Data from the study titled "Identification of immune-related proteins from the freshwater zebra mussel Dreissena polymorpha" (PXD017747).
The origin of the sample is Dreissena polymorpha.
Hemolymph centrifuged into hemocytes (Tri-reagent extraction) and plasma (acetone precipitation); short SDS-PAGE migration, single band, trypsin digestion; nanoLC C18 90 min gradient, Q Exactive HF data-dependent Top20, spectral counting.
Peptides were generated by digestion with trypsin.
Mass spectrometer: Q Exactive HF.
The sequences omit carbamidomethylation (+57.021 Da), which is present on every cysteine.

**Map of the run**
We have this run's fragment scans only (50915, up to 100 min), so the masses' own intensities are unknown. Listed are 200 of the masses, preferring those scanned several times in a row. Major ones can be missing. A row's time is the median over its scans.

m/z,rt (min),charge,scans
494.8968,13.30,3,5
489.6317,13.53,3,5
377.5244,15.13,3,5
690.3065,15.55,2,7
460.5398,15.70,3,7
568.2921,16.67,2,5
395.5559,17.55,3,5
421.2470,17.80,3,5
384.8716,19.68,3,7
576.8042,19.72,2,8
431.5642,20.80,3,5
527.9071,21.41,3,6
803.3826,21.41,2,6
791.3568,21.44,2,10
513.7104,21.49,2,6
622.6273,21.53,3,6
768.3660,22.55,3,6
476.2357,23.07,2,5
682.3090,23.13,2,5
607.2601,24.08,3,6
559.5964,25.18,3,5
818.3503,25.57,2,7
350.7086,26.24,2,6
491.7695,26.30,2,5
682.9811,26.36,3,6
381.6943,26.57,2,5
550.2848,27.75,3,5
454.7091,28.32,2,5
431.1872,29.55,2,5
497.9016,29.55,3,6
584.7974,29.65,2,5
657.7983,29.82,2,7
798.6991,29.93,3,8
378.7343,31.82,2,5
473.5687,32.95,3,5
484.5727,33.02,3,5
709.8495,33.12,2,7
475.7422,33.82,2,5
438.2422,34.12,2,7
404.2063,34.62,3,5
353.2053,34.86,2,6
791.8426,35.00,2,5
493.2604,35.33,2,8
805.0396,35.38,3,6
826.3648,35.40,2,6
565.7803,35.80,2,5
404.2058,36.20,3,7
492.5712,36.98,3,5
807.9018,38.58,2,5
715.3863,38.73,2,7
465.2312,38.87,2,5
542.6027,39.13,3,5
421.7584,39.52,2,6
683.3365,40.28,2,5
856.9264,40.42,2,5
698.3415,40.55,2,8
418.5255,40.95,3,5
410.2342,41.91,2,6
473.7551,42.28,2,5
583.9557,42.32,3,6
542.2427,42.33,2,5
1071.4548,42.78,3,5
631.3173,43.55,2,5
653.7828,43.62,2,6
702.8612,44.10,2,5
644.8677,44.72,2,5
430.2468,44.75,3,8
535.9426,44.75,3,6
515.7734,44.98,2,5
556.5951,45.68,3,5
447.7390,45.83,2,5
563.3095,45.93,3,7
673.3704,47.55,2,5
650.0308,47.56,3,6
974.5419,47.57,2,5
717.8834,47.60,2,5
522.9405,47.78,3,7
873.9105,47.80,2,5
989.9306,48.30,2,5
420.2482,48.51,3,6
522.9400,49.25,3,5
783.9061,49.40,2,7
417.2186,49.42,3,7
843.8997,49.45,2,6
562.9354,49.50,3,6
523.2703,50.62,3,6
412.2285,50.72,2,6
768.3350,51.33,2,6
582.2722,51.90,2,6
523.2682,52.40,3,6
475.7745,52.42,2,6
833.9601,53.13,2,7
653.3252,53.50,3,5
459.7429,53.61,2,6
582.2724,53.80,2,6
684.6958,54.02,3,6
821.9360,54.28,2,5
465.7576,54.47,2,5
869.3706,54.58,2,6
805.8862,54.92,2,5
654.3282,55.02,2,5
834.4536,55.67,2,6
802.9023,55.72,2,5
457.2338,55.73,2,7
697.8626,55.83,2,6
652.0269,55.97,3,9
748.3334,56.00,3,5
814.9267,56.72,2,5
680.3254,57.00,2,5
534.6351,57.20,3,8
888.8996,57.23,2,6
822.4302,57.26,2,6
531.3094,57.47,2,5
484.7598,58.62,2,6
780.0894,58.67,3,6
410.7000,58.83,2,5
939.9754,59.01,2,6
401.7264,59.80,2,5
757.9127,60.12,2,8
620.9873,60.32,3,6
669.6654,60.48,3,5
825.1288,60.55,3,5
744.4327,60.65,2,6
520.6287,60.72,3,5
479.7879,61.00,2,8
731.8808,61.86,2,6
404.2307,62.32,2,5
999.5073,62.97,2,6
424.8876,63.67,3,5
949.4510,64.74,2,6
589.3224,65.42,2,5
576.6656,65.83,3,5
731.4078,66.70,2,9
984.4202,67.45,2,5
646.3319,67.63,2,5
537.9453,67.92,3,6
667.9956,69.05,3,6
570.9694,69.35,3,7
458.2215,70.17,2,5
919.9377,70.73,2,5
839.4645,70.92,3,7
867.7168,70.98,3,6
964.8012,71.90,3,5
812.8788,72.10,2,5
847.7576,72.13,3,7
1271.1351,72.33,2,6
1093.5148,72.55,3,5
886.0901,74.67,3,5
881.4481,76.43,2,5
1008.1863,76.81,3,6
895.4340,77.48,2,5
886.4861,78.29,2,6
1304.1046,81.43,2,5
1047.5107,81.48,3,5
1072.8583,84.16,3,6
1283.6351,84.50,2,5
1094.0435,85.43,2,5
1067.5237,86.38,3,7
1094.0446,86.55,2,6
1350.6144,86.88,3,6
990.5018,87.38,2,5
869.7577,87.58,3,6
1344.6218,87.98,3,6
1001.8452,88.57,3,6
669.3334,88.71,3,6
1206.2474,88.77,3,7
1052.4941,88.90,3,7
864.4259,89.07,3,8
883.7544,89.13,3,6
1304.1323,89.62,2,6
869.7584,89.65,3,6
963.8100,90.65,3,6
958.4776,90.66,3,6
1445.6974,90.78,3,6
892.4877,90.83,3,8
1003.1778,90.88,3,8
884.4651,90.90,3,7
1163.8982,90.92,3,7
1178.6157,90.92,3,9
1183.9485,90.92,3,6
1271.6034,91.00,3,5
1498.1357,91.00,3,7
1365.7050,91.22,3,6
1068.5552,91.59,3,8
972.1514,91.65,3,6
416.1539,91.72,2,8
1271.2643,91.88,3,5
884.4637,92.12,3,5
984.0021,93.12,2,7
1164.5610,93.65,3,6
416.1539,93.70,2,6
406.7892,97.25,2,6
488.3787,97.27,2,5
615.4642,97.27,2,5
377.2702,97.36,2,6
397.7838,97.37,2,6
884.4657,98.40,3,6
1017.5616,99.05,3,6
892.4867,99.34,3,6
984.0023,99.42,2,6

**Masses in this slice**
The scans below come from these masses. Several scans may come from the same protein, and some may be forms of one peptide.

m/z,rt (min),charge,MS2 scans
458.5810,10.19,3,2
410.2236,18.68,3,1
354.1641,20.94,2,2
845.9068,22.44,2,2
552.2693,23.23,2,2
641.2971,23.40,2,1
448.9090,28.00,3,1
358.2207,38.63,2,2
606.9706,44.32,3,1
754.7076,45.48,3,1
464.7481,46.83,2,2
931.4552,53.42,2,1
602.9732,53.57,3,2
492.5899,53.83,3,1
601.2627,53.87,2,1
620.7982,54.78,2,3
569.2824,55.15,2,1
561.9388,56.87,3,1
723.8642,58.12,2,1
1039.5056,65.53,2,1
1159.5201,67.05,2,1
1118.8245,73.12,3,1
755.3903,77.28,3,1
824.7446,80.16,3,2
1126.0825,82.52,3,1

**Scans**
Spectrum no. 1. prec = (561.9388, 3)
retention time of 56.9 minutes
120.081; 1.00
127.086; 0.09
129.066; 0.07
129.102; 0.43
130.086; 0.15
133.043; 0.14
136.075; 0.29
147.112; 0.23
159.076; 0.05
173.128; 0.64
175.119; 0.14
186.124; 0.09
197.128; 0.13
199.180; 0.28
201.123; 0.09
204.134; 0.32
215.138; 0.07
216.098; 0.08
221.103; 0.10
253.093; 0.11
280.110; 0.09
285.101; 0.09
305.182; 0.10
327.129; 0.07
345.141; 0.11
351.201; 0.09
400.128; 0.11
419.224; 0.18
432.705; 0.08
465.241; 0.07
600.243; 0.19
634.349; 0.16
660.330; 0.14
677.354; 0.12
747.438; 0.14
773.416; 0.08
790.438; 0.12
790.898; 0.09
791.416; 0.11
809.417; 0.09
Best match: QSEICFELSK(carb)NTGK (confidence 90%)
Annotated peaks:
147.112  y1+
204.134  y2+
305.182  y3+
419.224  y4+
677.354  y6+
790.438  y7+
216.098  b2+
345.141  b3+
129.102  y1-H2O+
130.086  y1-NH3+
186.124  y2-H2O+
660.330  y6-NH3+
773.416  y7-NH3+
327.129  b3-H2O+
600.243  b5-H2O+
159.076  internal TG
173.128  internal LS-CO
201.123  internal LS
120.081  immonium F
133.043  immonium C(cam)

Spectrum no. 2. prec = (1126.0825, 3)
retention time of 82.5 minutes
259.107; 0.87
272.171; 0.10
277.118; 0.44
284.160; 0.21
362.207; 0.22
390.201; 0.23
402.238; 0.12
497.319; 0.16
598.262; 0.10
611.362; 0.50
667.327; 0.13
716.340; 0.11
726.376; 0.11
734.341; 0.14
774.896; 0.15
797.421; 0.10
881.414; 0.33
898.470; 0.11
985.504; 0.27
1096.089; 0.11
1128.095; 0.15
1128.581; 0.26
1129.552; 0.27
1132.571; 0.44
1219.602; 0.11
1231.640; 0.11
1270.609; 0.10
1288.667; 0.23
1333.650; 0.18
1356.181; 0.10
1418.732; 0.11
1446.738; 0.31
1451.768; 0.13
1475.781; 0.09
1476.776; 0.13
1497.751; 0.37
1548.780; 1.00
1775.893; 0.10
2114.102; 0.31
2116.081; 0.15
Best match: unassigned

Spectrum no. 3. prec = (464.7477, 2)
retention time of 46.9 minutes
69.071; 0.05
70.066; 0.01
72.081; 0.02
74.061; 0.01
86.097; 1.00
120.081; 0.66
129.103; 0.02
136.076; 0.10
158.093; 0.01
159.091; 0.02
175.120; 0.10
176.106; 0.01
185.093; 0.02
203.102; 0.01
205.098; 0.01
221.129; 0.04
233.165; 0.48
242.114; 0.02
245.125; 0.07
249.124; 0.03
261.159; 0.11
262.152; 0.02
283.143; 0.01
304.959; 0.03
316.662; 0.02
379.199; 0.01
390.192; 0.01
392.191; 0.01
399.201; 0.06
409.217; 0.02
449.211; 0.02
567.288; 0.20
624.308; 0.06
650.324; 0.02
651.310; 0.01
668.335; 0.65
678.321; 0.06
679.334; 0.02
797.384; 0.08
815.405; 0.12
Best match: IFTTGFSR (confidence 99%)
Annotated peaks:
175.120  y1+
262.152  y2+
409.217  y3+
567.288  y5+
668.335  y6+
815.405  y7+
261.159  b2+
158.093  y1-NH3+
245.125  y2-NH3+
392.191  y3-NH3+
449.211  y4-NH3+
650.324  y6-H2O+
651.310  y6-NH3+
797.384  y7-H2O+
399.201  y7-H2O++
233.165  a2+
185.093  internal TT-H2O
203.102  internal TT
205.098  internal GF
221.129  internal FT-CO
249.124  internal FT
74.061  immonium T
86.097  immonium L/I
120.081  immonium F

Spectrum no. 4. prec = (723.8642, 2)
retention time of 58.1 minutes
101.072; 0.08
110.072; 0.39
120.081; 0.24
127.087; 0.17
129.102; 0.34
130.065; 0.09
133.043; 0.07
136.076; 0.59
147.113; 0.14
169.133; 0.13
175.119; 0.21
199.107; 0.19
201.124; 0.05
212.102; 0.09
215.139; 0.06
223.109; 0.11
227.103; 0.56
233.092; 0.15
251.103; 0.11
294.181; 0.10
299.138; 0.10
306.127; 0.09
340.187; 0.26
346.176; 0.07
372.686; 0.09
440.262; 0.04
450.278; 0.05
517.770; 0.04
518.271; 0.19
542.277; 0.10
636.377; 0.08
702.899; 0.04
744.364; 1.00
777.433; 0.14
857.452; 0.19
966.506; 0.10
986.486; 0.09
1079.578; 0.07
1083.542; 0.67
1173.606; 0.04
Best match: YSLPELPEGQGTR (confidence 99%)
Annotated peaks:
175.119  y1+
518.271  y5+
744.364  y7+
372.686  y7++
857.452  y8+
1083.542  y10+
542.277  y10++
251.103  b2+
986.486  b9+
233.092  b2-H2O+
346.176  b3-H2O+
223.109  a2+
199.107  internal PE-CO
201.124  internal SL
227.103  internal PE
340.187  internal LPE
101.072  immonium Q
136.076  immonium Y

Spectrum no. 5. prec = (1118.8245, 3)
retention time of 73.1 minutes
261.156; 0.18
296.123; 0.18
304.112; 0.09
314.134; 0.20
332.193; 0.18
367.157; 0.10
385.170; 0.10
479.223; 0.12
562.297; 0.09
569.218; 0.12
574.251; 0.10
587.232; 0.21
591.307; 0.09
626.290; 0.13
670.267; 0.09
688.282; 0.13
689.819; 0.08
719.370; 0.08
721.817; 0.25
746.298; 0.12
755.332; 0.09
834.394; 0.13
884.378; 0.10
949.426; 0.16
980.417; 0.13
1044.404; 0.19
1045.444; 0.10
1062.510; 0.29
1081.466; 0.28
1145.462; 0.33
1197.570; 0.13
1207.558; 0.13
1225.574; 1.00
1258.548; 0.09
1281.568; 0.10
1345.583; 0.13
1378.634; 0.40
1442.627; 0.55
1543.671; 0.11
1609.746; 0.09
Best match: KSDLFQDDLYPDTASDTPSLTCEEFM(ox)AGGK (confidence 99%)
Annotated peaks:
261.156  y3+
332.193  y4+
479.223  y5+
626.290  y6+
755.332  y7+
884.378  y8+
1044.404  y9+
1145.462  y10+
1258.548  y11+
1345.583  y12+
1442.627  y13+
721.817  y13++
1543.671  y14+
591.307  b5+
719.370  b6+
834.394  b7+
949.426  b8+
1062.510  b9+
1225.574  b10+
1609.746  b14+
562.297  y6-CH4SO+
980.417  y9-CH4SO+
1081.466  y10-CH4SO+
1281.568  y12-CH4SO+
1378.634  y13-CH4SO+
689.819  y13-CH4SO++
314.134  b3-NH3+
1207.558  b10-H2O+
1197.570  a10+
304.112  internal SDT
385.170  internal PDTA
587.232  internal PDTASD

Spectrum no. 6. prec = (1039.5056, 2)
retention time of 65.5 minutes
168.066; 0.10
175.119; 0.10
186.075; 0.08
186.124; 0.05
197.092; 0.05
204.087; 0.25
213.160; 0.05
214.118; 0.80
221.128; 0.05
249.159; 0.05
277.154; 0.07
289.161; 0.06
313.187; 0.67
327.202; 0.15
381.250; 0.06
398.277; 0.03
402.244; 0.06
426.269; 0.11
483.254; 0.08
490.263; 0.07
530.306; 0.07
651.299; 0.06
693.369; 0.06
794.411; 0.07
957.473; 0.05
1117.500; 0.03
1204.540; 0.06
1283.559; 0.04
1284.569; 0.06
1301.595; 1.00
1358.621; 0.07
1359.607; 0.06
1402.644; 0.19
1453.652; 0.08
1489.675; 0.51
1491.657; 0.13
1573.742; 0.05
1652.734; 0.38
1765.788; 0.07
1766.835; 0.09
Best match: VNVLYSTPSCYTYQLNR (confidence 99%)
Annotated peaks:
175.119  y1+
289.161  y2+
402.244  y3+
530.306  y4+
693.369  y5+
794.411  y6+
957.473  y7+
1117.500  y8+
1204.540  y9+
1301.595  y10+
651.299  y10++
1402.644  y11+
1489.675  y12+
1652.734  y13+
1765.788  y14+
214.118  b2+
313.187  b3+
426.269  b4+
1284.569  b11+
1283.559  y10-H2O+
197.092  b2-NH3+
186.124  a2+
398.277  a4+
213.160  internal VL
249.159  internal LY-CO
277.154  internal LY
327.202  internal NVL
490.263  internal NVLY

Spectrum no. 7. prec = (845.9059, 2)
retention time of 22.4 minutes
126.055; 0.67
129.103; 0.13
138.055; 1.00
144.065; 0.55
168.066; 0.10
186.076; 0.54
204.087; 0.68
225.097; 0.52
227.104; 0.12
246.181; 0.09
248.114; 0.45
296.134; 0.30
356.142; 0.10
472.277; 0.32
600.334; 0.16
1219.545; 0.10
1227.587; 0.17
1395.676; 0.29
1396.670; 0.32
Best match: HSAPAPQEASN(deam)GAPEVK (confidence 85%)
Annotated peaks:
246.181  y2+
472.277  y4+
600.334  y6+
1227.587  y12+
1395.676  y14+
225.097  b2+
296.134  b3+
1219.545  b13+
129.103  y1-H2O+
1396.670  y14+ 13C

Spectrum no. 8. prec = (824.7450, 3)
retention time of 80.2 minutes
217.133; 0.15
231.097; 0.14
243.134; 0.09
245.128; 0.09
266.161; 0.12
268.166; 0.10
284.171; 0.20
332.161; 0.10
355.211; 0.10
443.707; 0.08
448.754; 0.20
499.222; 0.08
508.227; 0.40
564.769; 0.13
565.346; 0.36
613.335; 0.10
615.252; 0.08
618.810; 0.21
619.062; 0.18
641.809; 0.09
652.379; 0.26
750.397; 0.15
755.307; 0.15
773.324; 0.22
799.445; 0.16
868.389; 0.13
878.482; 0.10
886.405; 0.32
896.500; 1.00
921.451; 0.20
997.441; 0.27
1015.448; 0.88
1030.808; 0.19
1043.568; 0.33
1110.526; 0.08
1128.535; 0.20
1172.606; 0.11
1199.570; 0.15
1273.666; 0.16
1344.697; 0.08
Best match: no reliable match

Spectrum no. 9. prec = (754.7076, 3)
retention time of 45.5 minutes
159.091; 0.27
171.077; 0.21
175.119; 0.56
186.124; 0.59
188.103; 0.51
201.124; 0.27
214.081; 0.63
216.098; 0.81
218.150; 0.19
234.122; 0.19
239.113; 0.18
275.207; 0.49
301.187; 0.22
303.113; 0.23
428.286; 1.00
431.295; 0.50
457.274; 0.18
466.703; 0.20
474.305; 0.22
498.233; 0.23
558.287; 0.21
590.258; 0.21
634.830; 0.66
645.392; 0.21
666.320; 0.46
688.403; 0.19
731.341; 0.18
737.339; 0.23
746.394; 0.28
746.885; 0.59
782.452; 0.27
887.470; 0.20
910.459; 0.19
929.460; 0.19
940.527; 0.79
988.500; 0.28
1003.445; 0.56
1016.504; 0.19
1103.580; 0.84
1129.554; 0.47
Best match: unassigned

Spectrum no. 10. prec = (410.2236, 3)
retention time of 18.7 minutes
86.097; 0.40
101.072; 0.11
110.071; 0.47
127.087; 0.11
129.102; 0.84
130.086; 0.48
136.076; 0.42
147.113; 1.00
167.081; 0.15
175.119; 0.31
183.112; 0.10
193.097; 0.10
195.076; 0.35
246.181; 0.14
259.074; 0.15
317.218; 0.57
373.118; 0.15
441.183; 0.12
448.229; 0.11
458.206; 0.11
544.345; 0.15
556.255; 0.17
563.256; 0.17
Best match: no confident match

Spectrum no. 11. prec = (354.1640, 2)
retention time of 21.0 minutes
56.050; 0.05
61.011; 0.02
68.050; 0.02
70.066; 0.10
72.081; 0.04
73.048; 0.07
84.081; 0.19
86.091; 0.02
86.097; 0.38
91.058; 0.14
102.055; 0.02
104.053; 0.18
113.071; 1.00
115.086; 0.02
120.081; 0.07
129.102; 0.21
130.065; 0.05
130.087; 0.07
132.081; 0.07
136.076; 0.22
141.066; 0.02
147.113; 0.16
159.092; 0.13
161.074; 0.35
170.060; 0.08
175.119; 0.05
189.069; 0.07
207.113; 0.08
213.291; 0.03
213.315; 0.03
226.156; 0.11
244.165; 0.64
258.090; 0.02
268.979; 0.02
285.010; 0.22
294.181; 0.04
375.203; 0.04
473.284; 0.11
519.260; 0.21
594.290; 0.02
Best match: GMGSMPK (confidence 98%)
Annotated peaks:
147.113  y1+
244.165  y2+
375.203  y3+
519.260  y5+
189.069  b2+
129.102  y1-H2O+
130.087  y1-NH3+
226.156  y2-H2O+
161.074  a2+
70.066  immonium P
84.081  immonium K-NH3
104.053  immonium M

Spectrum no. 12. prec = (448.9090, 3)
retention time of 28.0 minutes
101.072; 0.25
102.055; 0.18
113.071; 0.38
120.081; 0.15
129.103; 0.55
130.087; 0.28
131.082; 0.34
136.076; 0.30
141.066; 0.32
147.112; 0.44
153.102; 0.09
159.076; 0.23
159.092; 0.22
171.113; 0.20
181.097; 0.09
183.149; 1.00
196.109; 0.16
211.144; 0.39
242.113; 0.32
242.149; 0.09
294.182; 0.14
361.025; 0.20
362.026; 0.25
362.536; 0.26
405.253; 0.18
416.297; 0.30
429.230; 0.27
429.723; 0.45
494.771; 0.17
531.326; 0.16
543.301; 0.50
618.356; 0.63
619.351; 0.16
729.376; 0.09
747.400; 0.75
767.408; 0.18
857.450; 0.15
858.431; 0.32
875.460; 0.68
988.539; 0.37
Best match: GTTPLQESDRIK (confidence 99%)
Annotated peaks:
147.112  y1+
416.297  y3+
531.326  y4+
618.356  y5+
747.400  y6+
875.460  y7+
988.539  y8+
494.771  y8++
543.301  y9++
362.536  y9+++
159.076  b2+
129.103  y1-H2O+
130.087  y1-NH3+
857.450  y7-H2O+
858.431  y7-NH3+
429.230  y7-H2O++
429.723  y7-NH3++
141.066  b2-H2O+
242.113  b3-H2O+
131.082  a2+
183.149  internal PL-CO
211.144  internal PL
242.149  internal LQ
101.072  immonium Q
102.055  immonium E

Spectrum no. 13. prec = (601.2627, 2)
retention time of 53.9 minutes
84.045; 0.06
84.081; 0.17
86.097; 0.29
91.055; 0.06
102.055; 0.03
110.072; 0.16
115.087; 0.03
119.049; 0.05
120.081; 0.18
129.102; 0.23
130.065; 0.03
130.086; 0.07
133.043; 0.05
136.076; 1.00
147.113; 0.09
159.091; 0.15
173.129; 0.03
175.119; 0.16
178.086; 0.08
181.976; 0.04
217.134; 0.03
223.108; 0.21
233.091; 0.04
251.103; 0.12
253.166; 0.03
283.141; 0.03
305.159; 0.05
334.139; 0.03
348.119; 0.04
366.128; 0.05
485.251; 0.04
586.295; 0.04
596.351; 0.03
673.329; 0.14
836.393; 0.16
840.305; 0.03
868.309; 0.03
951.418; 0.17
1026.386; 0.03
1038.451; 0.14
Best match: YSDYSTYFR (confidence 99%)
Annotated peaks:
175.119  y1+
485.251  y3+
586.295  y4+
673.329  y5+
836.393  y6+
951.418  y7+
1038.451  y8+
251.103  b2+
366.128  b3+
305.159  y2-NH3+
233.091  b2-H2O+
348.119  b3-H2O+
223.108  a2+
120.081  immonium F
136.076  immonium Y

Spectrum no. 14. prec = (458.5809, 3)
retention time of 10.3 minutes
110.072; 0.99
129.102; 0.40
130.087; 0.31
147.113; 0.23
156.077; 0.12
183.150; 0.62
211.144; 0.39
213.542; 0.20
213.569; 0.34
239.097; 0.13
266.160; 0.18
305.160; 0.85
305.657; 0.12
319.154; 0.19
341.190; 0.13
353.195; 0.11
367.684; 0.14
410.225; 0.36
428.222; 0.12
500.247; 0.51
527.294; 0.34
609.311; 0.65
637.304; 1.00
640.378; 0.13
Best match: VERDHPLVSGHK (confidence 99%)
Annotated peaks:
147.113  y1+
341.190  y3+
428.222  y4+
527.294  y5+
640.378  y6+
500.247  b4+
637.304  b5+
319.154  b5++
367.684  b6++
129.102  y1-H2O+
130.087  y1-NH3+
266.160  y2-H2O+
609.311  a5+
183.150  internal PL-CO
211.144  internal PL
110.072  immonium H

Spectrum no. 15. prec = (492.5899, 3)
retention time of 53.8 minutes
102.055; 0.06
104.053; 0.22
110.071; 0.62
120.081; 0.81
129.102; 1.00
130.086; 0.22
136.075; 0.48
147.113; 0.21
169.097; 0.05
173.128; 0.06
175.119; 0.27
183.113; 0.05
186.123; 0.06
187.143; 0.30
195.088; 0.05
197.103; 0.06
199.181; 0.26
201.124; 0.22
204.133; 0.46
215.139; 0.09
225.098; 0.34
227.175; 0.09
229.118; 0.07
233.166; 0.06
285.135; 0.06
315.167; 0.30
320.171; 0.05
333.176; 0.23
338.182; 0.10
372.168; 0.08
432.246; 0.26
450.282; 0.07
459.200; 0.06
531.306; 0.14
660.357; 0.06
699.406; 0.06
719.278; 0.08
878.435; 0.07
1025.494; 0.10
Best match: ILSHFSMEVVEGK (confidence 99%)
Annotated peaks:
147.113  y1+
204.133  y2+
333.176  y3+
432.246  y4+
531.306  y5+
660.357  y6+
878.435  y8+
1025.494  y9+
227.175  b2+
129.102  y1-H2O+
130.086  y1-NH3+
186.123  y2-H2O+
315.167  y3-H2O+
199.181  a2+
173.128  internal LS-CO
183.113  internal LS-H2O
197.103  internal SH-CO
201.124  internal LS
225.098  internal SH
229.118  internal EV
285.135  internal HF
320.171  internal LSH-H2O
338.182  internal LSH
372.168  internal SHF
459.200  internal SHFS
102.055  immonium E
104.053  immonium M
110.071  immonium H
120.081  immonium F

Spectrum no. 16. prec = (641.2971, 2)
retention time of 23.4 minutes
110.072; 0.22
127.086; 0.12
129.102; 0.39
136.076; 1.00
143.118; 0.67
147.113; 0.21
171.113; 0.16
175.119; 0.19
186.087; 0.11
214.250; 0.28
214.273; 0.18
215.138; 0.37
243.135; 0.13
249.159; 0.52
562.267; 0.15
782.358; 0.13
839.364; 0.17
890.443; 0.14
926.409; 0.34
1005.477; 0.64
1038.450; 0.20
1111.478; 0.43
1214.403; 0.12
Best match: AVGGASGGYTCGPK (confidence 99%)
Annotated peaks:
147.113  y1+
562.267  y5+
782.358  y7+
839.364  y8+
926.409  y9+
1111.478  y12+
171.113  b2+
1038.450  b12+
129.102  y1-H2O+
143.118  a2+
186.087  internal GGA
136.076  immonium Y

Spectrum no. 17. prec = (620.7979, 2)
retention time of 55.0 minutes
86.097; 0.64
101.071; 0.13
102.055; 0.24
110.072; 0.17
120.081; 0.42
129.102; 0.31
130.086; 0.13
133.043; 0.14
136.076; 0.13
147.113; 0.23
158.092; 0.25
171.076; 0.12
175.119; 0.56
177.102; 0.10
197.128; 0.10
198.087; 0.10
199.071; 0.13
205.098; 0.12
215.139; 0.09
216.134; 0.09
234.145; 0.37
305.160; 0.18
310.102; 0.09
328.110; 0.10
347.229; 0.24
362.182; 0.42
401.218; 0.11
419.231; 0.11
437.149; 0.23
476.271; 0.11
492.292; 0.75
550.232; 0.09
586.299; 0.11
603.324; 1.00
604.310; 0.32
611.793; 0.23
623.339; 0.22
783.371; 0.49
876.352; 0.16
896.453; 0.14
Relative to scan 1, the neutral mass is about 443.21 Da lighter. The peaks in common include scan 1's y1+. Shifted by that mass: that scan's y6+ to 234.145 (y2+ here), y7+ to 347.229 (y3+ here).
Best match: QSEICFELSK (confidence 99%)
Annotated peaks:
147.113  y1+
234.145  y2+
347.229  y3+
476.271  y4+
623.339  y5+
783.371  y6+
896.453  y7+
129.102  y1-H2O+
130.086  y1-NH3+
216.134  y2-H2O+
198.087  b2-H2O+
199.071  b2-NH3+
328.110  b3-NH3+
876.352  b7-H2O+
101.071  a1+
611.793  prec-H2O++
437.149  internal CFE
550.232  internal EICF
86.097  immonium L/I
102.055  immonium E
120.081  immonium F
133.043  immonium C(cam)

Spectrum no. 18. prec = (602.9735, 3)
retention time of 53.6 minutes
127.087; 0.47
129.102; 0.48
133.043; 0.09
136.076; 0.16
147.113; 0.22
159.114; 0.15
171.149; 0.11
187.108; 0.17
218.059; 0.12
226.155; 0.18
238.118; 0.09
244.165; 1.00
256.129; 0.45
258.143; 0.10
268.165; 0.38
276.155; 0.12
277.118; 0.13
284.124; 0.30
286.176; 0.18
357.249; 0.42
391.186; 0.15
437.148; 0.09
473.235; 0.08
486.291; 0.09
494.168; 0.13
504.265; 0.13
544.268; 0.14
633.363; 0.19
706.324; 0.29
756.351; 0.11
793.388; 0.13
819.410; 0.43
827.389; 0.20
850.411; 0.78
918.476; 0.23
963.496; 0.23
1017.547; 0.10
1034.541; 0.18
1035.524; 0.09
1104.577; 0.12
Best match: KETDK(carb)QALGCFELPK (confidence 60%); K(carb)ETDKQALGCFELPK (confidence 20%)
These differ only in where the modification sits.
Annotated peaks under the best match:
147.113  y1+
244.165  y2+
357.249  y3+
486.291  y4+
633.363  y5+
793.388  y6+
850.411  y7+
963.496  y8+
1034.541  y9+
258.143  b2+
129.102  y1-H2O+
226.155  y2-H2O+
756.351  b6-NH3+
827.389  b7-NH3+
437.148  internal CFE
494.168  internal GCFE
133.043  immonium C(cam)

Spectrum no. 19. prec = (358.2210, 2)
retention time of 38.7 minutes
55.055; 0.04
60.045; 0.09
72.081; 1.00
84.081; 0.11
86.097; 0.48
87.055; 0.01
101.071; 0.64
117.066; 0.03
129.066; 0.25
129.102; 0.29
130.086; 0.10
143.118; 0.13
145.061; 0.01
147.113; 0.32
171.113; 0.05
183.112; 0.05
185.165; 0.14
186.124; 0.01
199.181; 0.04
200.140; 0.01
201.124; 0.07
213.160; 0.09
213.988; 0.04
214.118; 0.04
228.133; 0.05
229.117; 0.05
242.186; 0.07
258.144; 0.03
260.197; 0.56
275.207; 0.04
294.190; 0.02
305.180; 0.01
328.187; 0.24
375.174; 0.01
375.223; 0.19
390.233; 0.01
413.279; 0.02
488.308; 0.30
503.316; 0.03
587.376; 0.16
Best match: GAVLDIK (confidence 80%)
Annotated peaks:
147.113  y1+
260.197  y2+
375.223  y3+
488.308  y4+
587.376  y5+
294.190  y5++
129.066  b2+
228.133  b3+
129.102  y1-H2O+
130.086  y1-NH3+
242.186  y2-H2O+
101.071  a2+
200.140  a3+
143.118  internal AV-CO
171.113  internal AV
185.165  internal VL-CO
201.124  internal LD-CO
213.160  internal VL
229.117  internal LD
328.187  internal VLD
72.081  immonium V
84.081  immonium K-NH3
86.097  immonium L/I

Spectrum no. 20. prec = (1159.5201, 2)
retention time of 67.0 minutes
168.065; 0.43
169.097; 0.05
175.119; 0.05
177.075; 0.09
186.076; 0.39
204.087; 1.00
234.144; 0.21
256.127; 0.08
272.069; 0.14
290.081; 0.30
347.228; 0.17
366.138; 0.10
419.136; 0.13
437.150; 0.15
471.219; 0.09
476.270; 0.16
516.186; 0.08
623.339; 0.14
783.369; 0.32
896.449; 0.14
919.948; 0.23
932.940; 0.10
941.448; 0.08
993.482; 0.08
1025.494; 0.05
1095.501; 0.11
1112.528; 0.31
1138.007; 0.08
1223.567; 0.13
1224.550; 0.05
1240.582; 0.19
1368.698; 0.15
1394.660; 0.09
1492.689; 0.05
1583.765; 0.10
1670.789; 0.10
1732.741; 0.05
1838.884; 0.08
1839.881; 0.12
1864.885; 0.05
Best match: unassigned

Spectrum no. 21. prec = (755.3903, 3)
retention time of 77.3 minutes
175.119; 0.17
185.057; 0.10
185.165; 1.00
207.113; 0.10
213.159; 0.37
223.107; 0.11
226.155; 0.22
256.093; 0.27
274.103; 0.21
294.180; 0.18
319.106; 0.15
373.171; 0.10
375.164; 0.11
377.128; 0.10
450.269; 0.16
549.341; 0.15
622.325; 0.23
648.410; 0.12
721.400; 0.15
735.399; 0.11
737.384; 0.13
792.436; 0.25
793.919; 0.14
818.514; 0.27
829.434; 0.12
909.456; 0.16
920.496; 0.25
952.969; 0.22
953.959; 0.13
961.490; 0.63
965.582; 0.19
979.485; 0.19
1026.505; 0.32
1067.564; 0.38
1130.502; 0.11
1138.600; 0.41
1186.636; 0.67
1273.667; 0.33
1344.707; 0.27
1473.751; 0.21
Best match: LVFSCALEASPKPEINWFR (confidence 99%)
Annotated peaks:
175.119  y1+
735.399  y5+
961.490  y7+
1186.636  y9+
1273.667  y10+
1344.707  y11+
1473.751  y12+
737.384  y12++
793.919  y13++
829.434  y14++
909.456  y15++
952.969  y16++
1026.505  y17++
213.159  b2+
185.165  a2+
226.155  internal PK
319.106  internal SCA
Looks chimeric with: YSVYKTEDSGPAFGLVVGVFK [z=3] - y2+ 294.180, y4+ 450.269, y5+ 549.341, y6+ 648.410, y8+ 818.514, y9+ 965.582, b10+ 1130.502

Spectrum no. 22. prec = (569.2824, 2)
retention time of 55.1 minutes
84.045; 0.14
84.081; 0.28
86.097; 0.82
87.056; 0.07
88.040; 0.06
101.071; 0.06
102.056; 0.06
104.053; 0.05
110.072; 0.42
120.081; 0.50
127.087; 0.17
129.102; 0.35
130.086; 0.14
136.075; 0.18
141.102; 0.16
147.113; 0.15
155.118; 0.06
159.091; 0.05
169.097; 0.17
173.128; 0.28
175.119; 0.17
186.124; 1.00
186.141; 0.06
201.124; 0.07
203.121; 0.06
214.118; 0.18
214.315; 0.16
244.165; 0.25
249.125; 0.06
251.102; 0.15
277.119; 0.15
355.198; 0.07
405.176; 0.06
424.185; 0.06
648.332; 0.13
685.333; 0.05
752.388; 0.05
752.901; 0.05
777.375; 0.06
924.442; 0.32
Best match: NVFEFEQPK (confidence 90%)
Annotated peaks:
147.113  y1+
244.165  y2+
648.332  y5+
777.375  y6+
924.442  y7+
214.118  b2+
129.102  y1-H2O+
130.086  y1-NH3+
355.198  y3-NH3+
87.056  a1+
186.124  a2+
405.176  internal FEQ
424.185  internal FEF
84.045  immonium E-H2O
84.081  immonium K-NH3
101.071  immonium Q
102.056  immonium E
120.081  immonium F

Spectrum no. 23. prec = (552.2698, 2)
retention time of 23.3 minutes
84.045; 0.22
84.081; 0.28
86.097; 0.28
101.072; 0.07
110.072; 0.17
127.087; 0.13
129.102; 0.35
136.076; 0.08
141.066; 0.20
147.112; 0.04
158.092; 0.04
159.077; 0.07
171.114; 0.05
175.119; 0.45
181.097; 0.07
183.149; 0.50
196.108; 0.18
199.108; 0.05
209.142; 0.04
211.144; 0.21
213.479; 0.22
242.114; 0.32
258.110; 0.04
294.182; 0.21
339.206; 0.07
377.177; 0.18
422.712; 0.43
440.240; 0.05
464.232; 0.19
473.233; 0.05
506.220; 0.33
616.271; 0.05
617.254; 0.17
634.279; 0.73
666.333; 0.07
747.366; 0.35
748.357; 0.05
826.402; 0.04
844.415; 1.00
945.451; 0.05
Compared with scan 12, the neutral mass is about 241.18 Da lighter. Recurring here: scan 12's b2+. Shifted by that mass: that scan's y3+ to 175.119 (y1+ here), y5+ to 377.177 (y3+ here), y6+ to 506.220 (y4+ here), y7+ to 634.279 (y5+ here), y8+ to 747.366 (y6+ here).
Best match: GTTPLQESDR (confidence 99%)
Annotated peaks:
175.119  y1+
377.177  y3+
506.220  y4+
634.279  y5+
747.366  y6+
844.415  y7+
422.712  y7++
945.451  y8+
473.233  y8++
159.077  b2+
158.092  y1-NH3+
616.271  y5-H2O+
617.254  y5-NH3+
826.402  y7-H2O+
464.232  y8-H2O++
141.066  b2-H2O+
242.114  b3-H2O+
171.114  internal TP-CO
181.097  internal TP-H2O
183.149  internal PL-CO
199.108  internal TP
211.144  internal PL
258.110  internal QE
84.045  immonium E-H2O
86.097  immonium L/I
101.072  immonium Q

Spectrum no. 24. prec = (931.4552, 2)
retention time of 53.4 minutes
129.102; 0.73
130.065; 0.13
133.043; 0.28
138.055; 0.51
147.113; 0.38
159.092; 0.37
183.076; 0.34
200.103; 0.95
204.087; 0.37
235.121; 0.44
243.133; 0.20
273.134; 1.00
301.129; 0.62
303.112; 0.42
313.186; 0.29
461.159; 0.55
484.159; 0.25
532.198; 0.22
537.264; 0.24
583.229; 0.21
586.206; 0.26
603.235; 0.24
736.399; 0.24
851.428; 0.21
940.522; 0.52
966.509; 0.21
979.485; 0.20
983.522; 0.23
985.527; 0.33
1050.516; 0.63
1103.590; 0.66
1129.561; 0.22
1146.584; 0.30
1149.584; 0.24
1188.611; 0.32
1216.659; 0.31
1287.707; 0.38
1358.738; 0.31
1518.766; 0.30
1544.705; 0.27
Best match: NWCAALYGTHVDGVK(carb)K (confidence 55%)
Annotated peaks:
147.113  y1+
983.522  y9+
1146.584  y10+
301.129  b2+
461.159  b3+
532.198  b4+
603.235  b5+
1544.705  b14+
129.102  y1-H2O+
966.509  y9-NH3+
1129.561  y10-NH3+
586.206  b5-NH3+
273.134  a2+
303.112  internal CAA
133.043  immonium C(cam)
159.092  immonium W

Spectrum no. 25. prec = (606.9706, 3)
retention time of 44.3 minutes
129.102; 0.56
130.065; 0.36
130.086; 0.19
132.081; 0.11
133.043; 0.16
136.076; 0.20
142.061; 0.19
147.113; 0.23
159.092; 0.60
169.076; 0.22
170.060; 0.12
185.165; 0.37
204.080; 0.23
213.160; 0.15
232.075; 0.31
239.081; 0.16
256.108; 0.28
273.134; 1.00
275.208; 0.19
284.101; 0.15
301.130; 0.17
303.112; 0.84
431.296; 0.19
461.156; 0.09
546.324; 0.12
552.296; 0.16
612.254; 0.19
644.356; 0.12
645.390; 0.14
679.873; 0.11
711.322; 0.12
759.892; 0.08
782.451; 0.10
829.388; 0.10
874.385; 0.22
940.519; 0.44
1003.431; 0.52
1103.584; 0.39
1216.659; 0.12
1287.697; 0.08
Best match: NWCAALYGTHVDGVKK (confidence 99%)
Annotated peaks:
147.113  y1+
275.208  y2+
431.296  y4+
546.324  y5+
645.390  y6+
782.451  y7+
940.519  y9+
1103.584  y10+
552.296  y10++
1216.659  y11+
1287.697  y12+
644.356  y12++
679.873  y13++
759.892  y14++
301.130  b2+
461.156  b3+
129.102  y1-H2O+
130.086  y1-NH3+
284.101  b2-NH3+
273.134  a2+
204.080  internal CA-CO
232.075  internal CA
303.112  internal CAA
133.043  immonium C(cam)
136.076  immonium Y
159.092  immonium W

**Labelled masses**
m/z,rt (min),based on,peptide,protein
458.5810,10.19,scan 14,VERDHPLVSGHK,Coronin (A0A9D4EDQ1)
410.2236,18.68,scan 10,unknown,-
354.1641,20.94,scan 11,GMGSMPK,Coronin (A0A9D4EDQ1)
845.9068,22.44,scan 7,HSAPAPQEASN(deam)GAPEVK,Coronin (A0A9D4EDQ1)
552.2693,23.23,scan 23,GTTPLQESDR,Ig-like domain-containing protein (A0A9D4RSI9)
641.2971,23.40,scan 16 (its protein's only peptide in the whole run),AVGGASGGYTCGPK,"2-amino-3-ketobutyrate coenzyme A ligase, mitochondrial (A0A9D4MWQ9) (rests on one peptide)"
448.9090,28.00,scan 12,GTTPLQESDRIK,Ig-like domain-containing protein (A0A9D4RSI9)
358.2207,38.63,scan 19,GAVLDIK (uncertain),"Coronin (A0A9D4EDQ1), if the peptide is right"
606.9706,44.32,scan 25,NWCAALYGTHVDGVKK,Uncharacterized protein (A0A9D4R964)
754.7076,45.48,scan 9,unknown,-
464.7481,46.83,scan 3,IFTTGFSR,Coronin (A0A9D4EDQ1)
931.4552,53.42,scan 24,NWCAALYGTHVDGVK(carb)K (uncertain),"Uncharacterized protein (A0A9D4R964), if the peptide is right"
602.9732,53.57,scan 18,KETDK(carb)QALGCFELPK (site uncertain),Uncharacterized protein (A0A9D4R964)
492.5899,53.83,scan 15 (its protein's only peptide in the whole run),ILSHFSMEVVEGK,Glycogen debranching enzyme glucanotransferase domain-containing protein (A0A9D4INP3) (rests on one peptide)
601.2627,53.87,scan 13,YSDYSTYFR,alpha-mannosidase (A0A9D4M9P2)
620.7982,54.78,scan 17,QSEICFELSK,Uncharacterized protein (A0A9D4R964)
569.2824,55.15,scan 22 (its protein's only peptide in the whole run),NVFEFEQPK,Hemoglobinase (A0A9D4QWF3) (or a close relative) (rests on one peptide)
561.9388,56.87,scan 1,QSEICFELSK(carb)NTGK,Uncharacterized protein (A0A9D4R964)
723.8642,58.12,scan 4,YSLPELPEGQGTR,Caspase family p20 domain-containing protein (A0A9D4M9V7)
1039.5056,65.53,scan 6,VNVLYSTPSCYTYQLNR,alpha-mannosidase (A0A9D4M9P2)
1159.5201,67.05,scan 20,unknown,-
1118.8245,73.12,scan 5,KSDLFQDDLYPDTASDTPSLTCEEFM(ox)AGGK,Coronin (A0A9D4EDQ1)
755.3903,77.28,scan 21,LVFSCALEASPKPEINWFR,Ig-like domain-containing protein (A0A9D4RSI9)
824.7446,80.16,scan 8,unknown,-
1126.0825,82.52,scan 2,unknown,-

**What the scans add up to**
- Scans 1, 17, 18 and 25: 4 peptides of Uncharacterized protein (DPMN_101509, A0A9D4R964). These scans cover residues 101-144 of its 144 residues. Scan 24 may belong here too.
- Scans 3, 5, 7, 11 and 14: 5 peptides of Coronin (DPMN_178952, A0A9D4EDQ1). These scans cover residues 69-80, 231-238, 315-321, 353-382 and 426-442 of its 561 residues. Scan 19 may belong here too.
- Scans 6 and 13: 2 peptides of alpha-mannosidase (DPMN_035724, A0A9D4M9P2). These scans cover residues 643-659 and 1184-1192 of its 1342 residues.
- Scans 12, 21 and 23: 3 peptides of Ig-like domain-containing protein (DPMN_000996, A0A9D4RSI9). These scans cover residues 26-56 of its 99 residues.